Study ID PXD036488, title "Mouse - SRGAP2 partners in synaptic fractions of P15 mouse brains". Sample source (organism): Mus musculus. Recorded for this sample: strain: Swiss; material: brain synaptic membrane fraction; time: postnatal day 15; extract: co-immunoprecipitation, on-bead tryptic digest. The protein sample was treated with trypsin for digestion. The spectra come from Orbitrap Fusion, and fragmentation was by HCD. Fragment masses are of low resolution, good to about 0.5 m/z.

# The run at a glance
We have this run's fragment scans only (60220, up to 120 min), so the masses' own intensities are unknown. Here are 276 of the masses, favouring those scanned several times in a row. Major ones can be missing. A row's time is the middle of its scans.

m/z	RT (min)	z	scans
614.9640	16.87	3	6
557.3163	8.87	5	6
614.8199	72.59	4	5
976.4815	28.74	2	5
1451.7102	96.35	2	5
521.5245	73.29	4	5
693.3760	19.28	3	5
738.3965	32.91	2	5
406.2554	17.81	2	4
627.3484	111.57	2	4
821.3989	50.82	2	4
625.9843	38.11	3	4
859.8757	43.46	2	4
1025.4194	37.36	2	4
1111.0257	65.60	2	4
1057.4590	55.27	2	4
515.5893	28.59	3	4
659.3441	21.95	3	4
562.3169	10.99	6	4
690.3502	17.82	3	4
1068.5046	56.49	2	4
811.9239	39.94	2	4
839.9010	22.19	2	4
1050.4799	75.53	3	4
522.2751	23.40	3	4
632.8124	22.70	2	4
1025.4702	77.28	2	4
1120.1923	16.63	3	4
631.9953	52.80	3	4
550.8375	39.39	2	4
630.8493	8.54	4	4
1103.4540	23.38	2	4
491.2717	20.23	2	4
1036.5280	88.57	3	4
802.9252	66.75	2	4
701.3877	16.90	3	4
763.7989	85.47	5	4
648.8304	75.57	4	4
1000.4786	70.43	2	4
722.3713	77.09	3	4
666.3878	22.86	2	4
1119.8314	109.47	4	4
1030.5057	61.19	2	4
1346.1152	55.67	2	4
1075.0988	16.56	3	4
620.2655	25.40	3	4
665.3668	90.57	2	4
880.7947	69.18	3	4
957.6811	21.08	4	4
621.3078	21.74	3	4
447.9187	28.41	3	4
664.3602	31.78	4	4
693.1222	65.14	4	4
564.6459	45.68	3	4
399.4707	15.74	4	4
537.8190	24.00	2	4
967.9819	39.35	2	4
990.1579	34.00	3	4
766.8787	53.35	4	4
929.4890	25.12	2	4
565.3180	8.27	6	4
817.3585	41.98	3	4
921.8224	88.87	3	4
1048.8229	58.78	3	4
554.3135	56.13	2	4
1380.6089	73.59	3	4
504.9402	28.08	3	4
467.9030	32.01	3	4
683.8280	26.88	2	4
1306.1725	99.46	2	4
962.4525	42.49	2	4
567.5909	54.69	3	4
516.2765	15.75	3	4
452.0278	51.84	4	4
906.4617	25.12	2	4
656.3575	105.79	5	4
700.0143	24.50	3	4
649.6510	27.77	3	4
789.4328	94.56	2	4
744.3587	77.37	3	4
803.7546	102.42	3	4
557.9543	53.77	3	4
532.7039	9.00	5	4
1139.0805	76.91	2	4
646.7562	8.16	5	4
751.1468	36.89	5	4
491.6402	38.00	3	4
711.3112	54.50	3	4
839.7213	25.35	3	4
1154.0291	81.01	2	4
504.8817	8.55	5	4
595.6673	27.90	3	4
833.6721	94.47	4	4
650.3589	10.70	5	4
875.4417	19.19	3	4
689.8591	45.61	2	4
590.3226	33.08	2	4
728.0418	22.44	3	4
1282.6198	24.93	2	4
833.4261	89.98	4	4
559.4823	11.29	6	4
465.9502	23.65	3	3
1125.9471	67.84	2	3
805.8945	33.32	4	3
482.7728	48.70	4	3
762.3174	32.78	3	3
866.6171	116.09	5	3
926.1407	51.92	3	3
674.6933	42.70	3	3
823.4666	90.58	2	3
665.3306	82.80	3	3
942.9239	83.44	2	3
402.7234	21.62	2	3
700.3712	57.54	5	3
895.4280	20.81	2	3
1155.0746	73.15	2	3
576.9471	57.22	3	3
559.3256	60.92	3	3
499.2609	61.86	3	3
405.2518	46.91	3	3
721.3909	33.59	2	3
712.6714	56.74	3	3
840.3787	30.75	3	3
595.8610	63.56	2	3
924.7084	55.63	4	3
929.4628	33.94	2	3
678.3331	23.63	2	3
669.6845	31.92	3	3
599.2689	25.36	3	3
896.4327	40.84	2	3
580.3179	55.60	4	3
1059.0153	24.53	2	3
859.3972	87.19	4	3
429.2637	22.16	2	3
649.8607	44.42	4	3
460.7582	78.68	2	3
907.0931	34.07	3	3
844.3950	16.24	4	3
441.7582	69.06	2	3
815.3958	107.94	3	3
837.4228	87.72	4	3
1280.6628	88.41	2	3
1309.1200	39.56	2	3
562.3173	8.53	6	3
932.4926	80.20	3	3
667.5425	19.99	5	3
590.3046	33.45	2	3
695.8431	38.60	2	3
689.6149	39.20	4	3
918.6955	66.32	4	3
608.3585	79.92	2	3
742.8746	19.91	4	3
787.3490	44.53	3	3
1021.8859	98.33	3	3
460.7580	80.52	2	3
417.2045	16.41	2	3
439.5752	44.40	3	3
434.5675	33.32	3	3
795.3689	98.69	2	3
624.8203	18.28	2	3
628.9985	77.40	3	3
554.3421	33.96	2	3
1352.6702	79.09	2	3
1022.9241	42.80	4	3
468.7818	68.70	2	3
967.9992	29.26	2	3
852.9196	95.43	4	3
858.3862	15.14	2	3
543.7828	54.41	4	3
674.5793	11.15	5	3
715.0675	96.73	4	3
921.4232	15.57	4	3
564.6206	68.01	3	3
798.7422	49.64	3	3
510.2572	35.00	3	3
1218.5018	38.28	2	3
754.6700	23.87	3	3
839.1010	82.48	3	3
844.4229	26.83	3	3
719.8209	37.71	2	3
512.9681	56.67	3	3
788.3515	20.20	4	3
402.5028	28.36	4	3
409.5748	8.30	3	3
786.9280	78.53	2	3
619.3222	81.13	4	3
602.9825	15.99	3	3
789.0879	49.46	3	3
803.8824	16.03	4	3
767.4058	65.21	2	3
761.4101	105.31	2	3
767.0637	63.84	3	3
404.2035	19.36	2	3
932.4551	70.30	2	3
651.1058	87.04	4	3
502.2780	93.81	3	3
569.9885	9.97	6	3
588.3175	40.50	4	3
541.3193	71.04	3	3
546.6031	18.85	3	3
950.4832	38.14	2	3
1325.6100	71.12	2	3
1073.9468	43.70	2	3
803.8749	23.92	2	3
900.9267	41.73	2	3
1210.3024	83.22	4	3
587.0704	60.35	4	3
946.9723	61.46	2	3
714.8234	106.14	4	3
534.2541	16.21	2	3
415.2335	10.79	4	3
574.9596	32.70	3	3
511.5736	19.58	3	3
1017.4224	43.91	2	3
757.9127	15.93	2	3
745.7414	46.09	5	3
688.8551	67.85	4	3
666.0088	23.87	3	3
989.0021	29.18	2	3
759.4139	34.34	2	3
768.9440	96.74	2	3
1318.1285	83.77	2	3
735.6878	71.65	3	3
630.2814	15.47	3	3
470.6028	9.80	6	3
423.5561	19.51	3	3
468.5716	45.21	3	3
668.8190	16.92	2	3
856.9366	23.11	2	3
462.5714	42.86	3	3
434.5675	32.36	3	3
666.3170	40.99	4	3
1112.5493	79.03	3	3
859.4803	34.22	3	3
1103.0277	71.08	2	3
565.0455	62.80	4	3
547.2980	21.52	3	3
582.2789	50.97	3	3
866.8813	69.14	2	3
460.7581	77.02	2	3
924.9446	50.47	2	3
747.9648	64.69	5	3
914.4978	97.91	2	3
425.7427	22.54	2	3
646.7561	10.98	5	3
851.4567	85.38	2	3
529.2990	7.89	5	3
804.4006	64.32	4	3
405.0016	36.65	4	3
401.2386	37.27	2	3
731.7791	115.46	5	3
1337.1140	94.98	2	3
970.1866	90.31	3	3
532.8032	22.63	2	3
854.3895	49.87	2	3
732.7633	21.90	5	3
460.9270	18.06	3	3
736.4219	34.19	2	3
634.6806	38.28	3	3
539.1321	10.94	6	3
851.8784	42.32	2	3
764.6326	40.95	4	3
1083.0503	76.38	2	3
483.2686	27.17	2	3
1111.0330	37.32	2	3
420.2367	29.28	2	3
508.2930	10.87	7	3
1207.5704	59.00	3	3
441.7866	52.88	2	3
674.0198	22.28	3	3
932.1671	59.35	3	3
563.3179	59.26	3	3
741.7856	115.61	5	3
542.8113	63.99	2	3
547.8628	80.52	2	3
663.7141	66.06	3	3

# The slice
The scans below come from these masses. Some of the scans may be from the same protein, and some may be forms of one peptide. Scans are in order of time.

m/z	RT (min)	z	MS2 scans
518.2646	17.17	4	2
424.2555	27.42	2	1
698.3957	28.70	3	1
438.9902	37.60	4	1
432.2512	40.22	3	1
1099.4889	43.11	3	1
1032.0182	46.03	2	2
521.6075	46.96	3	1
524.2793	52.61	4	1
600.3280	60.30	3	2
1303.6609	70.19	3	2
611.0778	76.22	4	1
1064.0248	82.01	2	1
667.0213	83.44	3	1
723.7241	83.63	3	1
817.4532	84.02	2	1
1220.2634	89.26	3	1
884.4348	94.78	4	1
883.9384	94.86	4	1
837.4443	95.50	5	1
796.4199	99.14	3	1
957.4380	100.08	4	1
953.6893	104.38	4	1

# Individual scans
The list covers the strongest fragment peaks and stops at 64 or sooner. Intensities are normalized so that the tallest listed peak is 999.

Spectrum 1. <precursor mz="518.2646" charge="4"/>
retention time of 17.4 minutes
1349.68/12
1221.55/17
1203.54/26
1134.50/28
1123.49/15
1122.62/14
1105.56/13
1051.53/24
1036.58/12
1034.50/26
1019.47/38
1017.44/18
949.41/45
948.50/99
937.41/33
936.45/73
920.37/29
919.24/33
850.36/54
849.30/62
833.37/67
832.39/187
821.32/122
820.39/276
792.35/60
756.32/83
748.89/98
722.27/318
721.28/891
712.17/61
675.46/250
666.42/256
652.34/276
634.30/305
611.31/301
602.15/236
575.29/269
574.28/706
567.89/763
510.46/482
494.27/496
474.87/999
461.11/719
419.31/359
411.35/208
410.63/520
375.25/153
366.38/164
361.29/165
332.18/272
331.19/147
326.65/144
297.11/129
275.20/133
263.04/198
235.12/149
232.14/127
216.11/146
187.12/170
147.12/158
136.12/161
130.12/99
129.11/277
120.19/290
Assigned peaks: 147.12 (y1 +K), 332.18 (y3 +NA), 461.11 (y4 +E), 574.28 (y5 +L), 721.28 (y6 +F), 361.29 (y6(2+)), 849.30 (y7 +Q), 936.45 (y8 +S), 1051.53 (y9 +D), 1122.62 (y10 +A), 652.34 (b6), 326.65 (b6(2+)), 375.25 (b7(2+) +P), 820.39 (b8 +A), 410.63 (b8(2+)), 948.50 (b9 +Q), 474.87 (b9(2+)), 1019.47 (b10 +A), 510.46 (b10(2+)), 1134.50 (b11 +D), 567.89 (b11(2+)), 1221.55 (b12 +S), 611.31 (b12(2+)), 1349.68 (b13 +Q), 675.46 (b13(2+)), 748.89 (b14(2+) +F), 129.11 (y1-18), 832.39 (y7-17), 1034.50 (y9-17), 634.30 (b6-18), 1203.54 (b12-18), 666.42 (b13-18(2+)), 792.35 (a8), 575.29 (y5 isotope), 722.27 (y6 isotope), 821.32 (b8 isotope), 833.37 (y7-17 isotope), 937.41 (y8 isotope), 949.41 (b9 isotope)
Likeliest peptide: THRGLSPAQADSQFLENAK - firm, 99%
Protein: Band 4.1-like protein 2 (Epb41l2, O70318)

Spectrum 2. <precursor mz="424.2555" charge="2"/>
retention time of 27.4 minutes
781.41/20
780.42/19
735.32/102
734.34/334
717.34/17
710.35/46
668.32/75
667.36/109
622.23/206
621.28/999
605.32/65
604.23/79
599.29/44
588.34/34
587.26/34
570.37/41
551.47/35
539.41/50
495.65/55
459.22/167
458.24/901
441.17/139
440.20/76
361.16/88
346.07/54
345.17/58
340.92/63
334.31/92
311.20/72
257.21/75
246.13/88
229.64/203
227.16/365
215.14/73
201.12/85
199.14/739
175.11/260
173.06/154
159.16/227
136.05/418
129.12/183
Assigned peaks: 175.11 (y1 +R), 361.16 (y3 +SV), 458.24 (y4 +P), 229.64 (y4(2+)), 621.28 (y5 +Y), 311.20 (y5(2+)), 734.34 (y6 +L), 227.16 (b2 +IL), 257.21 (y2-17), 440.20 (y4-18), 441.17 (y4-17), 604.23 (y5-17), 717.34 (y6-17), 199.14 (a2), 136.05 (imm. Y), 459.22 (y4 isotope), 622.23 (y5 isotope), 735.32 (y6 isotope)
Likeliest peptide: ILYPSVR - firm, 98%
Protein: Diacylglycerol kinase delta (Dgkd, E9PUQ8)

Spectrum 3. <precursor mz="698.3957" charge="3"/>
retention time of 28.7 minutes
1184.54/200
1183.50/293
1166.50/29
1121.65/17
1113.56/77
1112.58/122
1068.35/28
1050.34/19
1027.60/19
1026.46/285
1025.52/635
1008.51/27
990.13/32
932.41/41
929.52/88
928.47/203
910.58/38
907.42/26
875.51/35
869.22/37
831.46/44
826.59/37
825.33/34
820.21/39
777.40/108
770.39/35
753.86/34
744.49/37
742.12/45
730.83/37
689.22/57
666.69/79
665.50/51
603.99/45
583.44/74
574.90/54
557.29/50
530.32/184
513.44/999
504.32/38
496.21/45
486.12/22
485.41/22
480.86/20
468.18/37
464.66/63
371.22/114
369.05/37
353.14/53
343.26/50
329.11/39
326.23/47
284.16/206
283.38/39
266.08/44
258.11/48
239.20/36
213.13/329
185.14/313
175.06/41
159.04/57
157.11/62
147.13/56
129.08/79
Assigned peaks: 175.06 (y1 +R), 329.11 (y3 +PG), 1025.52 (y10), 875.51 (y16(2+)), 157.11 (y1-18), 326.23 (b3-18), 371.22 (b6(2+) or y7(2+)), 513.44 (y5 or y10(2+)), 1026.46 (y10 isotope)
Likeliest peptide: LTELQRDLVGVENLIAPGR - good, 95%
Protein: FERM, ARHGEF and pleckstrin domain-containing protein 2 (Farp2, Q91VS8)

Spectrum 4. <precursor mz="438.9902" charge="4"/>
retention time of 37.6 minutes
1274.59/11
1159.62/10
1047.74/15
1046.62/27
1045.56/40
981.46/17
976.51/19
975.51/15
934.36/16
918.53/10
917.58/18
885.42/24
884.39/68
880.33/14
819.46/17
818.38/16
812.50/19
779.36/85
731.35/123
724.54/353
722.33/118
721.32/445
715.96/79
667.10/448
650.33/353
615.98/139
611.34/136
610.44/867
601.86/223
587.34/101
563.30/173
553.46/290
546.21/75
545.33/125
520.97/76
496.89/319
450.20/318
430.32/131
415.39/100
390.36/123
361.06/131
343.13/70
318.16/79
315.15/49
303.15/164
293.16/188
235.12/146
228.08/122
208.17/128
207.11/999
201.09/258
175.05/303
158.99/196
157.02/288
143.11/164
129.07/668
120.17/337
Assigned peaks: 175.05 (y1 +R), 303.15 (y2 +K), 415.39 (y6(2+)), 496.89 (y7(2+) +Y), 553.46 (y8(2+) +L), 610.44 (y9(2+) +N), 667.10 (y10(2+) +I), 724.54 (y11(2+) +D), 235.12 (b2 +SF), 157.02 (y1-18), 207.11 (a2), 120.17 (imm. F)
Likeliest peptide: SFADINLYREQIKR - firm, 99%
Protein: GTPase NRas (Nras, P08556)

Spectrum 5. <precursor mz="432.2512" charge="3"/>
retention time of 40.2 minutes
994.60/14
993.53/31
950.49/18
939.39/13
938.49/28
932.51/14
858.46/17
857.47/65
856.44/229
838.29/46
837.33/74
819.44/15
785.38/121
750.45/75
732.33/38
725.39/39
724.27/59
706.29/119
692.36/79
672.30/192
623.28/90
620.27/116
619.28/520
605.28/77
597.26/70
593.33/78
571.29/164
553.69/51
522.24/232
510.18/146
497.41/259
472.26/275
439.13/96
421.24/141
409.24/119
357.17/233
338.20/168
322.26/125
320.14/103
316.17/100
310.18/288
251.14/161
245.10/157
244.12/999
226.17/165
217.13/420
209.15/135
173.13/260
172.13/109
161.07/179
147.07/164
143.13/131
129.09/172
Assigned peaks: 147.07 (y1 +K), 244.12 (y2 +P), 357.17 (y3 +L), 472.26 (y4 +D), 571.29 (y5 +V), 672.30 (y6 +T), 785.38 (y7 +L), 856.44 (y8 +A), 993.53 (y9 +H), 497.41 (y9(2+)), 553.69 (y10(2+) +L), 597.26 (y11(2+) +S), 439.13 (b4), 510.18 (b5 +A), 623.28 (b6 +L), 724.27 (b7 +T), 938.49 (b9 +VD), 129.09 (y1-18), 226.17 (y2-18), 421.24 (b4-18), 605.28 (b6-18), 706.29 (b7-18), 161.07 (a2), 857.47 (y8 isotope), 939.39 (b9 isotope), 994.60 (y9 isotope)
Likeliest peptide: TSLHALTVDLPK - firm, 99%
Protein: FERM, ARHGEF and pleckstrin domain-containing protein 2 (Farp2, Q91VS8)

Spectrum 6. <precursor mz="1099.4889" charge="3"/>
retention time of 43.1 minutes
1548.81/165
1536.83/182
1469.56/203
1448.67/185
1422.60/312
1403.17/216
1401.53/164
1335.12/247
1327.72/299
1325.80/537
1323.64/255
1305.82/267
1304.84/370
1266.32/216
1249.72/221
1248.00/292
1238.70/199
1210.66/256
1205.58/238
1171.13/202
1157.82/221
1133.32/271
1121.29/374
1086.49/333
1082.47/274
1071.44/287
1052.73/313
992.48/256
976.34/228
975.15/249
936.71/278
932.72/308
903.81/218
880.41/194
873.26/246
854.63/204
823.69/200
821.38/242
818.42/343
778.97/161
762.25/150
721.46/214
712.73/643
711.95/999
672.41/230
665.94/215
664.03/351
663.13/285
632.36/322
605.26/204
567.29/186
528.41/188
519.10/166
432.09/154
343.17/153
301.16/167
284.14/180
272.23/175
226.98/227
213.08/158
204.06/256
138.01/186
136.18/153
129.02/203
Assigned peaks: no assignments
Likeliest peptide: not identified

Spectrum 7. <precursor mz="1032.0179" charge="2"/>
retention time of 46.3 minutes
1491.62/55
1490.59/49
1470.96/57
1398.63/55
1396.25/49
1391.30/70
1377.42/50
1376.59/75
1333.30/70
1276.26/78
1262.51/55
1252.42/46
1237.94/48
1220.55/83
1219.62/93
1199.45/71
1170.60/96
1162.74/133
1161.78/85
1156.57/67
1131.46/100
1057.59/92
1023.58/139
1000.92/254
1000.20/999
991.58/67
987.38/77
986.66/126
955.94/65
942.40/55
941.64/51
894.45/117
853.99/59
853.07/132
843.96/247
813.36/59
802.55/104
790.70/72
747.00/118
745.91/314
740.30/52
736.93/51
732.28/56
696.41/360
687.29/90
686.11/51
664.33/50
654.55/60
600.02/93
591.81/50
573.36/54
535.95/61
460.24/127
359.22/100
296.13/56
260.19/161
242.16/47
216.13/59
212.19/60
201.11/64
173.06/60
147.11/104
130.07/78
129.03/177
Assigned peaks: 147.11 (y1 +K), 260.19 (y2 +I), 359.22 (y3 +V), 460.24 (y4 +T), 573.36 (y5 +L), 1131.46 (y10), 894.45 (y15(2+)), 1262.51 (b10), 696.41 (b11(2+) +E), 1490.59 (b12 +V), 745.91 (b12(2+)), 802.55 (b13(2+) +L), 853.07 (b14(2+) +T), 129.03 (y1-18), 242.16 (y2-18), 654.55 (y6-18), 1398.63 (y12-17), 687.29 (b11-18(2+)), 843.96 (b14-18(2+)), 1491.62 (b12 isotope)
Likeliest peptide: M[+15.9949]EEEIRQQSDEVLTVIK - firm, 99%
Protein: Spondin-1 (Spon1, Q8VCC9)

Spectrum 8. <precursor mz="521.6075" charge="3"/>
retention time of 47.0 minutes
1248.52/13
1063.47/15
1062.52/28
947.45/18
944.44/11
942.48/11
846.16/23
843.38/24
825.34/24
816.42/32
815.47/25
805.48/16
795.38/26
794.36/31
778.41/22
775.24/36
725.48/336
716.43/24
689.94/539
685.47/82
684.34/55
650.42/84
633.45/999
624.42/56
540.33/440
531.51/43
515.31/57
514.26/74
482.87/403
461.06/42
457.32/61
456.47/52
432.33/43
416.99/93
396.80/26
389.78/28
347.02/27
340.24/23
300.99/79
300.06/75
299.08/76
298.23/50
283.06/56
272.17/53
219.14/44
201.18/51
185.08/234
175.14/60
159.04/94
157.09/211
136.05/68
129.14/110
Assigned peaks: 175.14 (y1 +R), 396.80 (y6(2+)), 432.33 (y7(2+) +A), 482.87 (y8(2+) +T), 540.33 (y9(2+) +D), 633.45 (y10(2+) +W), 689.94 (y11(2+) +I), 725.48 (y12(2+) +A), 185.08 (b2 +LA), 298.23 (b3 +I), 1062.52 (y9-17), 624.42 (y10-18(2+)), 716.43 (y12-18(2+)), 157.09 (a2 or y1-18), 416.99 (y10-17(3+) or y10-18(3+)), 159.04 (imm. W), 1063.47 (y9-17 isotope)
Likeliest peptide: LAIWDTAGQERFR - firm, 99%
Protein: Ras-related protein Rab-18 (Rab18, P35293)

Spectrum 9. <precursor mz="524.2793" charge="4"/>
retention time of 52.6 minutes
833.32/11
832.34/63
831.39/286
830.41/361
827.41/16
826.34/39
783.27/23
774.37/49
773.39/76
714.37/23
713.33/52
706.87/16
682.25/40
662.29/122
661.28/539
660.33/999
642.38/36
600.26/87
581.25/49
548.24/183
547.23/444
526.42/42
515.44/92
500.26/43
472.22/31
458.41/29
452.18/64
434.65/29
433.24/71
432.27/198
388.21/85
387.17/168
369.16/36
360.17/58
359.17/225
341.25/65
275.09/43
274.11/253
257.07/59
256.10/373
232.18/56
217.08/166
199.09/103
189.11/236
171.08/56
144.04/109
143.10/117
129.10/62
Assigned peaks: 452.18 (y8(2+)), 129.10 (y1-18), 217.08 (y4(2+) or b4(2+)), 359.17 (y3-17 or b3-17), 830.41 (y15(2+) or b15(2+))
Likeliest peptide: M[+15.9949]N[+0.9840]LGDGLKLETELLDGKTK at M+2 - fair, 65% or M[+15.9949]NLGDGLKLETELLDGKTK at M+3 - speculative, 20%
Protein: Coiled-coil domain-containing protein 66 (Ccdc66, Q6NS45)

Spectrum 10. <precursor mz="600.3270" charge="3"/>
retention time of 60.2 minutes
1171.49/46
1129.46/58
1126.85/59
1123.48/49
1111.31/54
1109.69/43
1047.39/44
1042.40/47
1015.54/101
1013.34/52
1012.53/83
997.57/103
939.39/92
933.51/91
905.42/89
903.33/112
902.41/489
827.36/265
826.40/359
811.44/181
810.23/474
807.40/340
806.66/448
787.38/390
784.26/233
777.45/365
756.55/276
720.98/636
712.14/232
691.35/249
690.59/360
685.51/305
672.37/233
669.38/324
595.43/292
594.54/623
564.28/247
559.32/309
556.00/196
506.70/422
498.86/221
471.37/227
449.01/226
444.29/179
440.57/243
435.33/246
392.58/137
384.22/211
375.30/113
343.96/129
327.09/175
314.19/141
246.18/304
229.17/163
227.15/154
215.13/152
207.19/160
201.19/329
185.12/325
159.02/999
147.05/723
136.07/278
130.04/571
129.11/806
Assigned peaks: 147.05 (y1 +K), 246.18 (y2 +V), 559.32 (y5 +EAL), 672.37 (y6 +L), 787.38 (y7 +D), 902.41 (y8 +D), 1015.54 (y9 +L), 756.55 (y13(2+)), 807.40 (y14(2+) +T), 444.29 (b3 +WTR), 669.38 (b5 +PK), 784.26 (b6 +D), 392.58 (b6(2+)), 1012.53 (b8 +LD), 506.70 (b8(2+)), 564.28 (b9(2+) +D), 685.51 (b11(2+) +LE), 720.98 (b12(2+) +A), 777.45 (b13(2+) +L), 129.11 (y1-18), 229.17 (y2-17), 594.54 (p-18(3+)), 159.02 (imm. W), 903.33 (y8 isotope), 1013.34 (b8 isotope)
Likeliest peptide: WTRPKDLDDLEALVK - firm, 99%
Protein: Pre-mRNA-processing factor 40 homolog B (Prpf40b, Q80W14)

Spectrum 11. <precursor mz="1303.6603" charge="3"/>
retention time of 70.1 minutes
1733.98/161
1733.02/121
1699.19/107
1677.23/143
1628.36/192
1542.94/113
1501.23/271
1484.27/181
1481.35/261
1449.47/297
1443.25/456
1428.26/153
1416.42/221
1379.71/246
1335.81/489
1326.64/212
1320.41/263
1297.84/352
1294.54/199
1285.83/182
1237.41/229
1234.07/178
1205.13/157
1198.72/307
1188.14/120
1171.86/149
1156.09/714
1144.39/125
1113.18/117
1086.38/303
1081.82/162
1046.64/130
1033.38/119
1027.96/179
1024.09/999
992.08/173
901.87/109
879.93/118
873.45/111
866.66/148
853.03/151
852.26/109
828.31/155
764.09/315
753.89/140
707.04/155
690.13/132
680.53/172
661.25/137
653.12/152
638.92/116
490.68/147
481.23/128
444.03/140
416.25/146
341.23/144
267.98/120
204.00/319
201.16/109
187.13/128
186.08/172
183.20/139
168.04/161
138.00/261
Assigned peaks: 661.25 (y5), 481.23 (y8(2+) +QDG), 638.92 (y11(2+) +TTI), 1024.09 (y19(2+)), 1335.81 (y26(2+)), 1443.25 (y28(2+) +QS), 1501.23 (y29(2+) +D), 1628.36 (y32(2+) +GVV), 1156.09 (y34(3+) +PI), 1198.72 (y36(3+) +GA), 201.16 (b2 +SL), 444.03 (b5 +DGA), 1086.38 (b24(2+)), 1326.64 (y26-18(2+)), 183.20 (b2-18), 873.45 (b19-18(2+)), 416.25 (a5), 764.09 (y13(2+) or y22(3+)), 1297.84 (p-18(3+))
Likeliest peptide: SLDGAPIGVVDQSPPGEGSVPGPGVISYTTIQDGRRDSK - good, 90%
Protein: Band 4.1-like protein 2 (Epb41l2, O70318)

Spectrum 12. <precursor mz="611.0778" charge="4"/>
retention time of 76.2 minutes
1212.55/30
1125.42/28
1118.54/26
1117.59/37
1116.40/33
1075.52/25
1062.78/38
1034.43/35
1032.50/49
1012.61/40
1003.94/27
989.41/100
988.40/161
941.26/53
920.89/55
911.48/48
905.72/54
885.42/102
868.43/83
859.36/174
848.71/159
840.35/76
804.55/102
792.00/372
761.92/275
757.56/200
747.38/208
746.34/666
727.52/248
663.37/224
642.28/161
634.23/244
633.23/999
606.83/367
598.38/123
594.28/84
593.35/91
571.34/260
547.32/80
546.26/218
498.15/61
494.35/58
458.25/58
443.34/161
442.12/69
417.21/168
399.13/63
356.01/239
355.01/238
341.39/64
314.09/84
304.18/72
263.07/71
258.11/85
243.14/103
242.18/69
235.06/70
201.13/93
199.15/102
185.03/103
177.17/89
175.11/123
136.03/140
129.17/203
Assigned peaks: 175.11 (y1 +R), 304.18 (y2 +E), 417.21 (y3 +L), 546.26 (y4 +E), 633.23 (y5 +S), 746.34 (y6 +I), 859.36 (y7 +L), 988.40 (y8 +E), 1116.40 (y9 +Q), 258.11 (b2 +KE), 458.25 (b4 +AE), 642.28 (b6 +LA), 1212.55 (b11), 663.37 (b12(2+) +L), 727.52 (b13(2+) +Q), 792.00 (b14(2+) +E), 848.71 (b15(2+) +L), 1003.94 (b18-18(2+)), 571.34 (b5 or b10(2+)), 547.32 (y4 isotope), 634.23 (y5 isotope), 747.38 (y6 isotope), 989.41 (y8 isotope)
Likeliest peptide: KEAELAEKNQALQELISELER - firm, 98%
Protein: E3 ubiquitin-protein ligase TRIM21 (Trim21, Q62191)

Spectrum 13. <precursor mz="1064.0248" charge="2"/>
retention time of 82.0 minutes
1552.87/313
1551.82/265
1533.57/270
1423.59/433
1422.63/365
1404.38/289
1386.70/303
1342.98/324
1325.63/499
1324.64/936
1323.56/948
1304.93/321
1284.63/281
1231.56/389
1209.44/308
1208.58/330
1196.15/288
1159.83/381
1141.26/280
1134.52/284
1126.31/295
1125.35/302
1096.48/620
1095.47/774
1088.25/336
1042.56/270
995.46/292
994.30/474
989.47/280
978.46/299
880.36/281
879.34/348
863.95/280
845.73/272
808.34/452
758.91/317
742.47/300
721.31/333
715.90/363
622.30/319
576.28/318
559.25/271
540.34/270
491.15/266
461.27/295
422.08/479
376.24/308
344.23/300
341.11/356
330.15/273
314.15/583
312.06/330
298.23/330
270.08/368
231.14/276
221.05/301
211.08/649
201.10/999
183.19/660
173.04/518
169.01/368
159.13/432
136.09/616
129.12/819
Assigned peaks: 422.08 (y4), 622.30 (y6 +AE), 721.31 (y7 +V), 808.34 (y8 +S), 879.34 (y9 +A), 994.30 (y10 +D), 1095.47 (y11 +T), 1208.58 (y12 +L), 1323.56 (y13 +D), 1422.63 (y14 +V), 1551.82 (y15 +E), 201.10 (b2 +SI), 314.15 (b3 +I), 461.27 (b4 +F), 576.28 (b5 +D), 129.12 (y1-18), 231.14 (y2-17), 1533.57 (y15-18), 559.25 (b5-17), 173.04 (a2), 995.46 (y10 isotope), 1096.48 (y11 isotope), 1209.44 (y12 isotope), 1324.64 (y13 isotope), 1552.87 (y15 isotope)
Likeliest peptide: SIIFDEVDLTDASVAESSTK - firm, 99%
Protein: Diacylglycerol kinase delta (Dgkd, E9PUQ8)

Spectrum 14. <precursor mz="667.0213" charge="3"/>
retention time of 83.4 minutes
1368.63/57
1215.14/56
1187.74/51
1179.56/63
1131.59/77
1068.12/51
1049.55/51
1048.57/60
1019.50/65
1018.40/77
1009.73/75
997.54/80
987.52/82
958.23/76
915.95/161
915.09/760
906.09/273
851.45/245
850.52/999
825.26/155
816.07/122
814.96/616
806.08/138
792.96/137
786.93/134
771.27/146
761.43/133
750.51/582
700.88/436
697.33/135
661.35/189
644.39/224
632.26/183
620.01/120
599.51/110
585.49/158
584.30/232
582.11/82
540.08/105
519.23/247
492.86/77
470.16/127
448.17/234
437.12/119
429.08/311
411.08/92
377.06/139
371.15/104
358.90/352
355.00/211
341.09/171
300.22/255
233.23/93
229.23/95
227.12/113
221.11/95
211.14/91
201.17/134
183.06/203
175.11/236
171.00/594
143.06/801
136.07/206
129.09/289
Assigned peaks: 175.11 (y1 +R), 377.06 (y3 +SD), 448.17 (y4 +A), 519.23 (y5 +A), 632.26 (y6 +L), 761.43 (y7 +E), 1018.40 (y9 +QE), 1131.59 (y10 +L), 644.39 (y11(2+) +R), 700.88 (y12(2+) +L), 750.51 (y13(2+) +V), 814.96 (y14(2+) +E), 850.52 (y15(2+) +A), 915.09 (y16(2+) +E), 171.00 (b2 +GL), 300.22 (b3 +E), 371.15 (b4 +A), 620.01 (b11(2+)), 806.08 (y14-18(2+)), 906.09 (y16-18(2+)), 143.06 (a2), 661.35 (p-18(3+))
Likeliest peptide: GLEAEVLRLQEELAASDR - firm, 99%
Protein: Myosin-14 (Myh14, Q6URW6)

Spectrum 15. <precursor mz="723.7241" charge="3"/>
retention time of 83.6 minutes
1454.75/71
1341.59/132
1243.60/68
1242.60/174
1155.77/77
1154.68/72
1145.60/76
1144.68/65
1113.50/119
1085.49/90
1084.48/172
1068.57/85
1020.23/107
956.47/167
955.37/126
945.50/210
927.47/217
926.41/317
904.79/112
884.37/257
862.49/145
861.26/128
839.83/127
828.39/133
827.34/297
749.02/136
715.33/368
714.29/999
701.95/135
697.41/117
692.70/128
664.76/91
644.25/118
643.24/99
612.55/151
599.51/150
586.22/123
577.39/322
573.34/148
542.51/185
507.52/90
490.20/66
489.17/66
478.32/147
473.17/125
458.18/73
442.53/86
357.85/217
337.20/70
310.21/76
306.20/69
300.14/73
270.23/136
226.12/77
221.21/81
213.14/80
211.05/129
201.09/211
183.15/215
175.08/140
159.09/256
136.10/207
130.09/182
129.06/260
Assigned peaks: 175.08 (y1 +R), 489.17 (y3 +WQ), 714.29 (y5 +PQ), 357.85 (y5(2+)), 827.34 (y6 +I), 926.41 (y7 +V), 643.24 (y11(2+)), 692.70 (y12(2+) +V), 884.37 (b8), 955.37 (b9 +A), 478.32 (b9(2+)), 586.22 (b11(2+) +ES), 1242.60 (b12 +A), 1341.59 (b13 +V), 1454.75 (b14 +I), 211.05 (b2-18), 577.39 (b11-18(2+)), 201.09 (a2), 542.51 (b10(2+) or y9(2+)), 1084.48 (y9 or b10), 159.09 (imm. W), 715.33 (y5 isotope), 828.39 (y6 isotope), 927.47 (y7 isotope), 1243.60 (b12 isotope)
Likeliest peptide: DIGRLTEVAESAVIPQWQR at M+1 - fair, 70% or DIGRLTEVAESAVIPQWQ[+0.9840]R - speculative, 20% or DIGRLTEVAESAVIPQ[+0.9840]WQR - speculative, 5%
Protein: Alanine--tRNA ligase, mitochondrial (Aars2, Q14CH7)

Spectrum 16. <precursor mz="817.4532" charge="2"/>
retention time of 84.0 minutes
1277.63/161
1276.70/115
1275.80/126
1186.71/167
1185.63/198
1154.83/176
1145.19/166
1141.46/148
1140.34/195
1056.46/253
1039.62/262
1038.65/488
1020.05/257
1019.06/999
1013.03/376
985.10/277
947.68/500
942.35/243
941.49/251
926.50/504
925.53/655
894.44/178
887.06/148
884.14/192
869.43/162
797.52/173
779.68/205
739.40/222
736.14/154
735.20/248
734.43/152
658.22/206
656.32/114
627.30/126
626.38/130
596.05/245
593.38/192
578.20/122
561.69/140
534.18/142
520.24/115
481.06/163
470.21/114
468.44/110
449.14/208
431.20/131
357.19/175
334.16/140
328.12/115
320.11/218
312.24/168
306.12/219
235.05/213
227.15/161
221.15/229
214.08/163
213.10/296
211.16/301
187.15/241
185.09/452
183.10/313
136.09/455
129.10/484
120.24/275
Assigned peaks: 357.19 (y3 +PLK), 470.21 (y4 +L), 626.38 (y5 +R), 739.40 (y6 +L), 925.53 (y8 +GE), 1038.65 (y9 +L), 1185.63 (y10 +F), 593.38 (y10(2+)), 320.11 (b3 +FGD), 449.14 (b4 +E), 596.05 (b5 +F), 1277.63 (b11), 129.10 (y1-18), 187.15 (b2-18), 431.20 (b4-18), 578.20 (b5-18), 1039.62 (y9 isotope), 1186.71 (y10 isotope)
Likeliest peptide: FGDEFLGELRLPLK - firm, 99%
Protein: Ras GTPase-activating protein 3 (Rasa3, Q60790)

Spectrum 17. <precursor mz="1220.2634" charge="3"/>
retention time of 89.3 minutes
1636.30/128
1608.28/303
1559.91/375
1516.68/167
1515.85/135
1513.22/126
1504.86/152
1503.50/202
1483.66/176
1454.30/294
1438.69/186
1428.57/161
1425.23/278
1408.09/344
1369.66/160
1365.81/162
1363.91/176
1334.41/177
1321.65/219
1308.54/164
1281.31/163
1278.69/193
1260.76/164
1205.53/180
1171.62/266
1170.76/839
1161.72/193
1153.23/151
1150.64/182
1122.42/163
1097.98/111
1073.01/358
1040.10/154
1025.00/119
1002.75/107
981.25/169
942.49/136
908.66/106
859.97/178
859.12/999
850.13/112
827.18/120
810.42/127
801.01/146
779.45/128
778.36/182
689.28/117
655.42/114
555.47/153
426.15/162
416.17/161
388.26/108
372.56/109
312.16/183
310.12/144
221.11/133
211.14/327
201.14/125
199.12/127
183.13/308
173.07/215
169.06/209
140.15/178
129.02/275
Assigned peaks: 388.26 (y3 +GRR), 555.47 (y9(2+)), 655.42 (y11(2+) +IS), 859.12 (y16(2+)), 908.66 (y17(2+) +V), 1122.42 (y22(2+)), 1170.76 (y23(2+) +P), 1425.23 (y27(2+)), 1503.50 (y29(2+) +GV), 1002.75 (y29(3+)), 1559.91 (y30(2+) +I), 1608.28 (y31(2+) +P), 201.14 (b2 +SL), 810.42 (b9), 1097.98 (b23(2+)), 1408.09 (b29(2+)), 1636.30 (b33(2+)), 1161.72 (y23-18(2+)), 1454.30 (y29-98(2+)), 183.13 (b2-18), 426.15 (b5-18), 1308.54 (b28-98(2+)), 173.07 (a2), 416.17 (a5)
Likeliest peptide: SLDGAPIGVVDQS[+79.9663]PPGEGSVPGPGVISYTTIQDGRR - good, 85%
Protein: Band 4.1-like protein 2 (Epb41l2, O70318)

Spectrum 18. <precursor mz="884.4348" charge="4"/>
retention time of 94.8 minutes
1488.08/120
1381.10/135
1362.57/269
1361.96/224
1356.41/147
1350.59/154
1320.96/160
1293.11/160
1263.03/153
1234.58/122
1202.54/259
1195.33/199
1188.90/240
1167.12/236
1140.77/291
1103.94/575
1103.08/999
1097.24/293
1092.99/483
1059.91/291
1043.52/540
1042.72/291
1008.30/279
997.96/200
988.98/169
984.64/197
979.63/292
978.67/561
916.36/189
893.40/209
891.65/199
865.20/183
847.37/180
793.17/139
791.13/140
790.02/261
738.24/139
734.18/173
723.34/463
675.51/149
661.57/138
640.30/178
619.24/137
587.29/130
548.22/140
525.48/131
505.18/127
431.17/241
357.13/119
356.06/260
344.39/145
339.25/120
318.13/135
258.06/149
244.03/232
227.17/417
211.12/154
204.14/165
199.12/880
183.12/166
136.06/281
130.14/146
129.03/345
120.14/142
Assigned peaks: 204.14 (y2 +GK), 318.13 (y3 +N), 431.17 (y4 +L), 723.34 (y6 +YE), 893.40 (y8 +AV), 1008.30 (y9 +D), 847.37 (y15(2+)), 978.67 (y17(2+) +FD), 1042.72 (y18(2+) +E), 1092.99 (y19(2+) +V), 1361.96 (y24(2+)), 1059.91 (y28(3+)), 1103.08 (y29(3+) +E), 1140.77 (y30(3+) +L), 227.17 (b2 +IL), 356.06 (b3 +E), 1202.54 (b11), 675.51 (b12(2+) +F), 1263.03 (b22(2+)), 1320.96 (b23(2+) +D), 1356.41 (b24(2+) +A), 129.03 (y1-18), 199.12 (a2), 120.14 (imm. F), 136.06 (imm. Y)
Likeliest peptide: ILEVDLKNGYGFVEFDDLRDADDAVYELNGK at M+2 - good, 90% or ILEVDLKN[+0.9840]GYGFVEFDDLRDADDAVYELNGK at M+1 - speculative, 5%
Protein: Serine/arginine-rich splicing factor 4 (Srsf4, Q8VE97)

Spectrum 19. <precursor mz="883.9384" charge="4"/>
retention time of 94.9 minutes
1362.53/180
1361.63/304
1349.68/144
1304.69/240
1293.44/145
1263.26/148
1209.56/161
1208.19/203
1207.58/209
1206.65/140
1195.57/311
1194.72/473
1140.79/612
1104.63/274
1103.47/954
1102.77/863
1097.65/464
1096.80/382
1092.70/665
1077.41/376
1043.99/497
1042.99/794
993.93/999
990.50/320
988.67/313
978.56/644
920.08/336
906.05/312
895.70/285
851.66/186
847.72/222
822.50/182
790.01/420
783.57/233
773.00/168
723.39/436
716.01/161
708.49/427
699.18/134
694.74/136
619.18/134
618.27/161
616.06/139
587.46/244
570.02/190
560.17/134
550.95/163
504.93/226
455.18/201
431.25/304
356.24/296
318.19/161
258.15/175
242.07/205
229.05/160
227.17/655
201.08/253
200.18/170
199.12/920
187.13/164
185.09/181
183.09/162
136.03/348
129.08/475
Assigned peaks: 318.19 (y3 +NGK), 431.25 (y4 +L), 560.17 (y5 +E), 723.39 (y6 +Y), 822.50 (y7 +V), 504.93 (y9(2+) +DA), 847.72 (y15(2+)), 1042.99 (y18(2+) +EFD), 1092.70 (y19(2+) +V), 1304.69 (y23(2+)), 1361.63 (y24(2+) +N), 988.67 (y26(3+) +LK), 1140.79 (y30(3+)), 227.17 (b2 +IL), 356.24 (b3 +E), 455.18 (b4 +V), 1349.68 (b12), 1263.26 (b22(2+)), 129.08 (y1-18), 187.13 (y2-17), 199.12 (a2), 783.57 (a7), 1194.72 (y11 or y21(2+)), 136.03 (imm. Y)
Likeliest peptide: ILEVDLKNGYGFVEFDDLRDADDAVYELNGK - good, 90%
Protein: Serine/arginine-rich splicing factor 4 (Srsf4, Q8VE97)

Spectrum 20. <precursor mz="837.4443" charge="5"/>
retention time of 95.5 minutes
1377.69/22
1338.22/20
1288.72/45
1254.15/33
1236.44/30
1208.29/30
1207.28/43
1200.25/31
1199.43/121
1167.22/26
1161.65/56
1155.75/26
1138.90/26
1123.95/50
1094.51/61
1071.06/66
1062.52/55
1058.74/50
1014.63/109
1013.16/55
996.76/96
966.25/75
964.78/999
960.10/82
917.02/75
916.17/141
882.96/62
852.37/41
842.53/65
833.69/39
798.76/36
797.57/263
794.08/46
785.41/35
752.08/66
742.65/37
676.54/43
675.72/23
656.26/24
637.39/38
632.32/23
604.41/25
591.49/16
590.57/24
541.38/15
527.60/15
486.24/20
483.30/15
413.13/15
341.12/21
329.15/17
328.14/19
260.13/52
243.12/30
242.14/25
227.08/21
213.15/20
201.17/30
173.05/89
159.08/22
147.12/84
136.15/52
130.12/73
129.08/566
Assigned peaks: 147.12 (y1 +K), 260.13 (y2 +L), 842.53 (y14(2+)), 916.17 (y15(2+) +F), 201.17 (b2 +SL), 541.38 (b5 +KPD), 656.26 (b6 +D), 1058.74 (b19(2+)), 129.08 (y1-18), 242.14 (y2-18), 243.12 (y2-17), 173.05 (a2), 136.15 (imm. Y)
Likeliest peptide: SLKPDDLGSLRLNVVYTEDHVFSSEYYSPLRDLLLK at M+1 - firm, 98%
Protein: Ras GTPase-activating protein 3 (Rasa3, Q60790)

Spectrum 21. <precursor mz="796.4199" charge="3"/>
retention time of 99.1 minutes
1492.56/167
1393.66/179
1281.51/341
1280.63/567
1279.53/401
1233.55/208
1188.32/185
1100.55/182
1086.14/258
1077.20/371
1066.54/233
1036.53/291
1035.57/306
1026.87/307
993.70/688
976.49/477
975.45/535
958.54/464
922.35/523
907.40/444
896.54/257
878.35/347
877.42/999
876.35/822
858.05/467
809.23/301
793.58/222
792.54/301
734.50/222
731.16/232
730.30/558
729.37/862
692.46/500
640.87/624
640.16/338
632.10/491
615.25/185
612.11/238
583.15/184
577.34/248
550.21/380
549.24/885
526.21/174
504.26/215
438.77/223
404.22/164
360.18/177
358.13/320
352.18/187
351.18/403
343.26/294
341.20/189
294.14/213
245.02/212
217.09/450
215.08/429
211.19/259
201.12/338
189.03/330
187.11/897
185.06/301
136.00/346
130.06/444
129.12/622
Assigned peaks: 404.22 (y3 +RTK), 632.10 (y5 +DL), 975.45 (y8 +TIE), 858.05 (y14(2+)), 907.40 (y15(2+) +V), 993.70 (y17(2+) +AT), 1086.14 (y19(2+) +GQ), 217.09 (b2 +SE), 129.12 (y1-18), 615.25 (y5-17), 189.03 (a2)
Likeliest peptide: SEGQATVIQQLEQTIEDLRTK - good, 90%
Protein: Formin-2 (Fmn2, Q9JL04)

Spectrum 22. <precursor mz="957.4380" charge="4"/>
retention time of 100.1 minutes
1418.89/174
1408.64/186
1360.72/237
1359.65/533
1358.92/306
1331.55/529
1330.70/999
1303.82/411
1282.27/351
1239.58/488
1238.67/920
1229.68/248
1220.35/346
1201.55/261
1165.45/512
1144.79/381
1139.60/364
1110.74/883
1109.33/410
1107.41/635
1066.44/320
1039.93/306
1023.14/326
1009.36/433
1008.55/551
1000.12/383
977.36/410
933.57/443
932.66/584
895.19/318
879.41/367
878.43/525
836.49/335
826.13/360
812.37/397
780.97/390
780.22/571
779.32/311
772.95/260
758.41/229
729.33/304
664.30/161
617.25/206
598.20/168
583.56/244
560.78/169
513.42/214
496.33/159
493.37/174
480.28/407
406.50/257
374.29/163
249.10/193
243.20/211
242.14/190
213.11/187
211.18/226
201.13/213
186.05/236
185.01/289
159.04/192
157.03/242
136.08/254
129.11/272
Assigned peaks: 374.29 (y3 +VQK), 617.25 (y5 +GW), 729.33 (b6), 1165.45 (b10), 583.56 (b10(2+)), 1066.44 (b19(2+)), 1109.33 (b20(2+) +S), 1144.79 (b21(2+) +A), 129.11 (y1-18), 598.20 (b5-18), 812.37 (b7-18), 977.36 (y8 or b8), 159.04 (imm. W)
Likeliest peptide: HLMSFLTM[+15.9949]MGPSPDWNVGLSAEDLCTKECGWVQK - tentative, 50% or HLMSFLTMM[+15.9949]GPSPDWNVGLSAEDLCTKECGWVQK - tentative, 40%
Protein: Spondin-1 (Spon1, Q8VCC9)

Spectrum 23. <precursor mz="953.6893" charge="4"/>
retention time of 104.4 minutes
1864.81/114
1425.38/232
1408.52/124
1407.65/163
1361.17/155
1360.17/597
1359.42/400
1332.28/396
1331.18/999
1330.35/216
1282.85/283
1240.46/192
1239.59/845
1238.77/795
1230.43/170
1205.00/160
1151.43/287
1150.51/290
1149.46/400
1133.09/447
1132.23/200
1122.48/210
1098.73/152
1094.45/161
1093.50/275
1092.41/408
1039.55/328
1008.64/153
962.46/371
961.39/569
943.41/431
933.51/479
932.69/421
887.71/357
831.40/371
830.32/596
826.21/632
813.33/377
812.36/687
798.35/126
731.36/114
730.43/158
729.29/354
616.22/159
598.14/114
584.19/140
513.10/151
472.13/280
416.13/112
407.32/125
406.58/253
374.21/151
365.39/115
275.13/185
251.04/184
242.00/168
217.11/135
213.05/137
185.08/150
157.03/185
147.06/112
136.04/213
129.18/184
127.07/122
Assigned peaks: 147.06 (y1 +K), 275.13 (y2 +Q), 374.21 (y3 +V), 1239.59 (y22(2+)), 1282.85 (y23(2+) +S), 1360.17 (y25(2+) +GP), 1425.38 (y26(2+) +M), 251.04 (b2 +HL), 616.22 (b5 +MSF), 729.29 (b6 +L), 365.39 (b6(2+)), 830.32 (b7 +T), 961.39 (b8 +M), 1092.41 (b9 +M), 1149.46 (b10 +G), 598.14 (b5-18), 812.36 (b7-18), 943.41 (b8-18), 416.13 (b7(2+) or y7-18(2+)), 730.43 (b6 isotope), 813.33 (b7-18 isotope), 831.40 (b7 isotope), 962.46 (b8 isotope), 1093.50 (b9 isotope), 1150.51 (b10 isotope)
Likeliest peptide: HLMSFLTMMGPSPDWNVGLSAEDLCTKECGWVQK at M+1 - fair, 80% or HLMSFLTMMGPSPDWN[+0.9840]VGLSAEDLCTKECGWVQK - speculative, 10%
Protein: Spondin-1 (Spon1, Q8VCC9)

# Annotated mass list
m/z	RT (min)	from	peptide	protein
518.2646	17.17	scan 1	THRGLSPAQADSQFLENAK	Epb41l2
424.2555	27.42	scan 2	ILYPSVR	Dgkd
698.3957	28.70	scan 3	LTELQRDLVGVENLIAPGR	Farp2
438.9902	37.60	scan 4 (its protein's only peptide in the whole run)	SFADINLYREQIKR	Nras (rests on one peptide)
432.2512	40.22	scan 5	TSLHALTVDLPK	Farp2
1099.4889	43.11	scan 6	unknown	-
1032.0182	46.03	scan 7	M[+15.9949]EEEIRQQSDEVLTVIK	Spon1
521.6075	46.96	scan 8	LAIWDTAGQERFR	Rab18
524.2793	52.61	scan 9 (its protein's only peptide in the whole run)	M[+15.9949]N[+0.9840]LGDGLKLETELLDGKTK at M+2 (uncertain)	Ccdc66 (rests on one peptide)
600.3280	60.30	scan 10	WTRPKDLDDLEALVK	Prpf40b
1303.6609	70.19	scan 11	SLDGAPIGVVDQSPPGEGSVPGPGVISYTTIQDGRRDSK	Epb41l2
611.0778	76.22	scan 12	KEAELAEKNQALQELISELER	Trim21
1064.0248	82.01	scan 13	SIIFDEVDLTDASVAESSTK	Dgkd
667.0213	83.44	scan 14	GLEAEVLRLQEELAASDR	Myh14
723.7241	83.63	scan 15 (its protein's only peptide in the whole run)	DIGRLTEVAESAVIPQWQR at M+1 (uncertain)	Aars2 (rests on one peptide)
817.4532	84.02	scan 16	FGDEFLGELRLPLK	Rasa3
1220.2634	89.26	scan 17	SLDGAPIGVVDQS[+79.9663]PPGEGSVPGPGVISYTTIQDGRR	Epb41l2
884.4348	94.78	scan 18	ILEVDLKNGYGFVEFDDLRDADDAVYELNGK at M+2	Srsf4
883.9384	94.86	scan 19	ILEVDLKNGYGFVEFDDLRDADDAVYELNGK	Srsf4
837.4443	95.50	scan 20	SLKPDDLGSLRLNVVYTEDHVFSSEYYSPLRDLLLK at M+1	Rasa3
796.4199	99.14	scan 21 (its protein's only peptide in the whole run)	SEGQATVIQQLEQTIEDLRTK	Fmn2 (rests on one peptide)
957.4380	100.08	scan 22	HLMSFLTM[+15.9949]MGPSPDWNVGLSAEDLCTKECGWVQK (site uncertain)	Spon1
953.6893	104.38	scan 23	HLMSFLTMMGPSPDWNVGLSAEDLCTKECGWVQK at M+1 (uncertain)	Spon1

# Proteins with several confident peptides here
- Scans 1, 11 and 17: 3 peptides of Band 4.1-like protein 2 (Epb41l2, O70318). These scans cover residues 374-392 and 543-581 of its 988 residues.
- Scans 2 and 13: 2 peptides of Diacylglycerol kinase delta (Dgkd, E9PUQ8). These scans cover residues 90-109 and 721-727 of its 1220 residues.
- Scans 3 and 5: 2 peptides of FERM, ARHGEF and pleckstrin domain-containing protein 2 (Farp2, Q91VS8). These scans cover residues 374-385 and 739-757 of its 1065 residues.
- Scans 7, 22 and 23: 2 peptides of Spondin-1 (Spon1, Q8VCC9). These scans cover residues 268-284 and 312-345 of its 807 residues.
- Scans 16 and 20: 2 peptides of Ras GTPase-activating protein 3 (Rasa3, Q60790). These scans cover residues 238-251 and 274-309 of its 834 residues.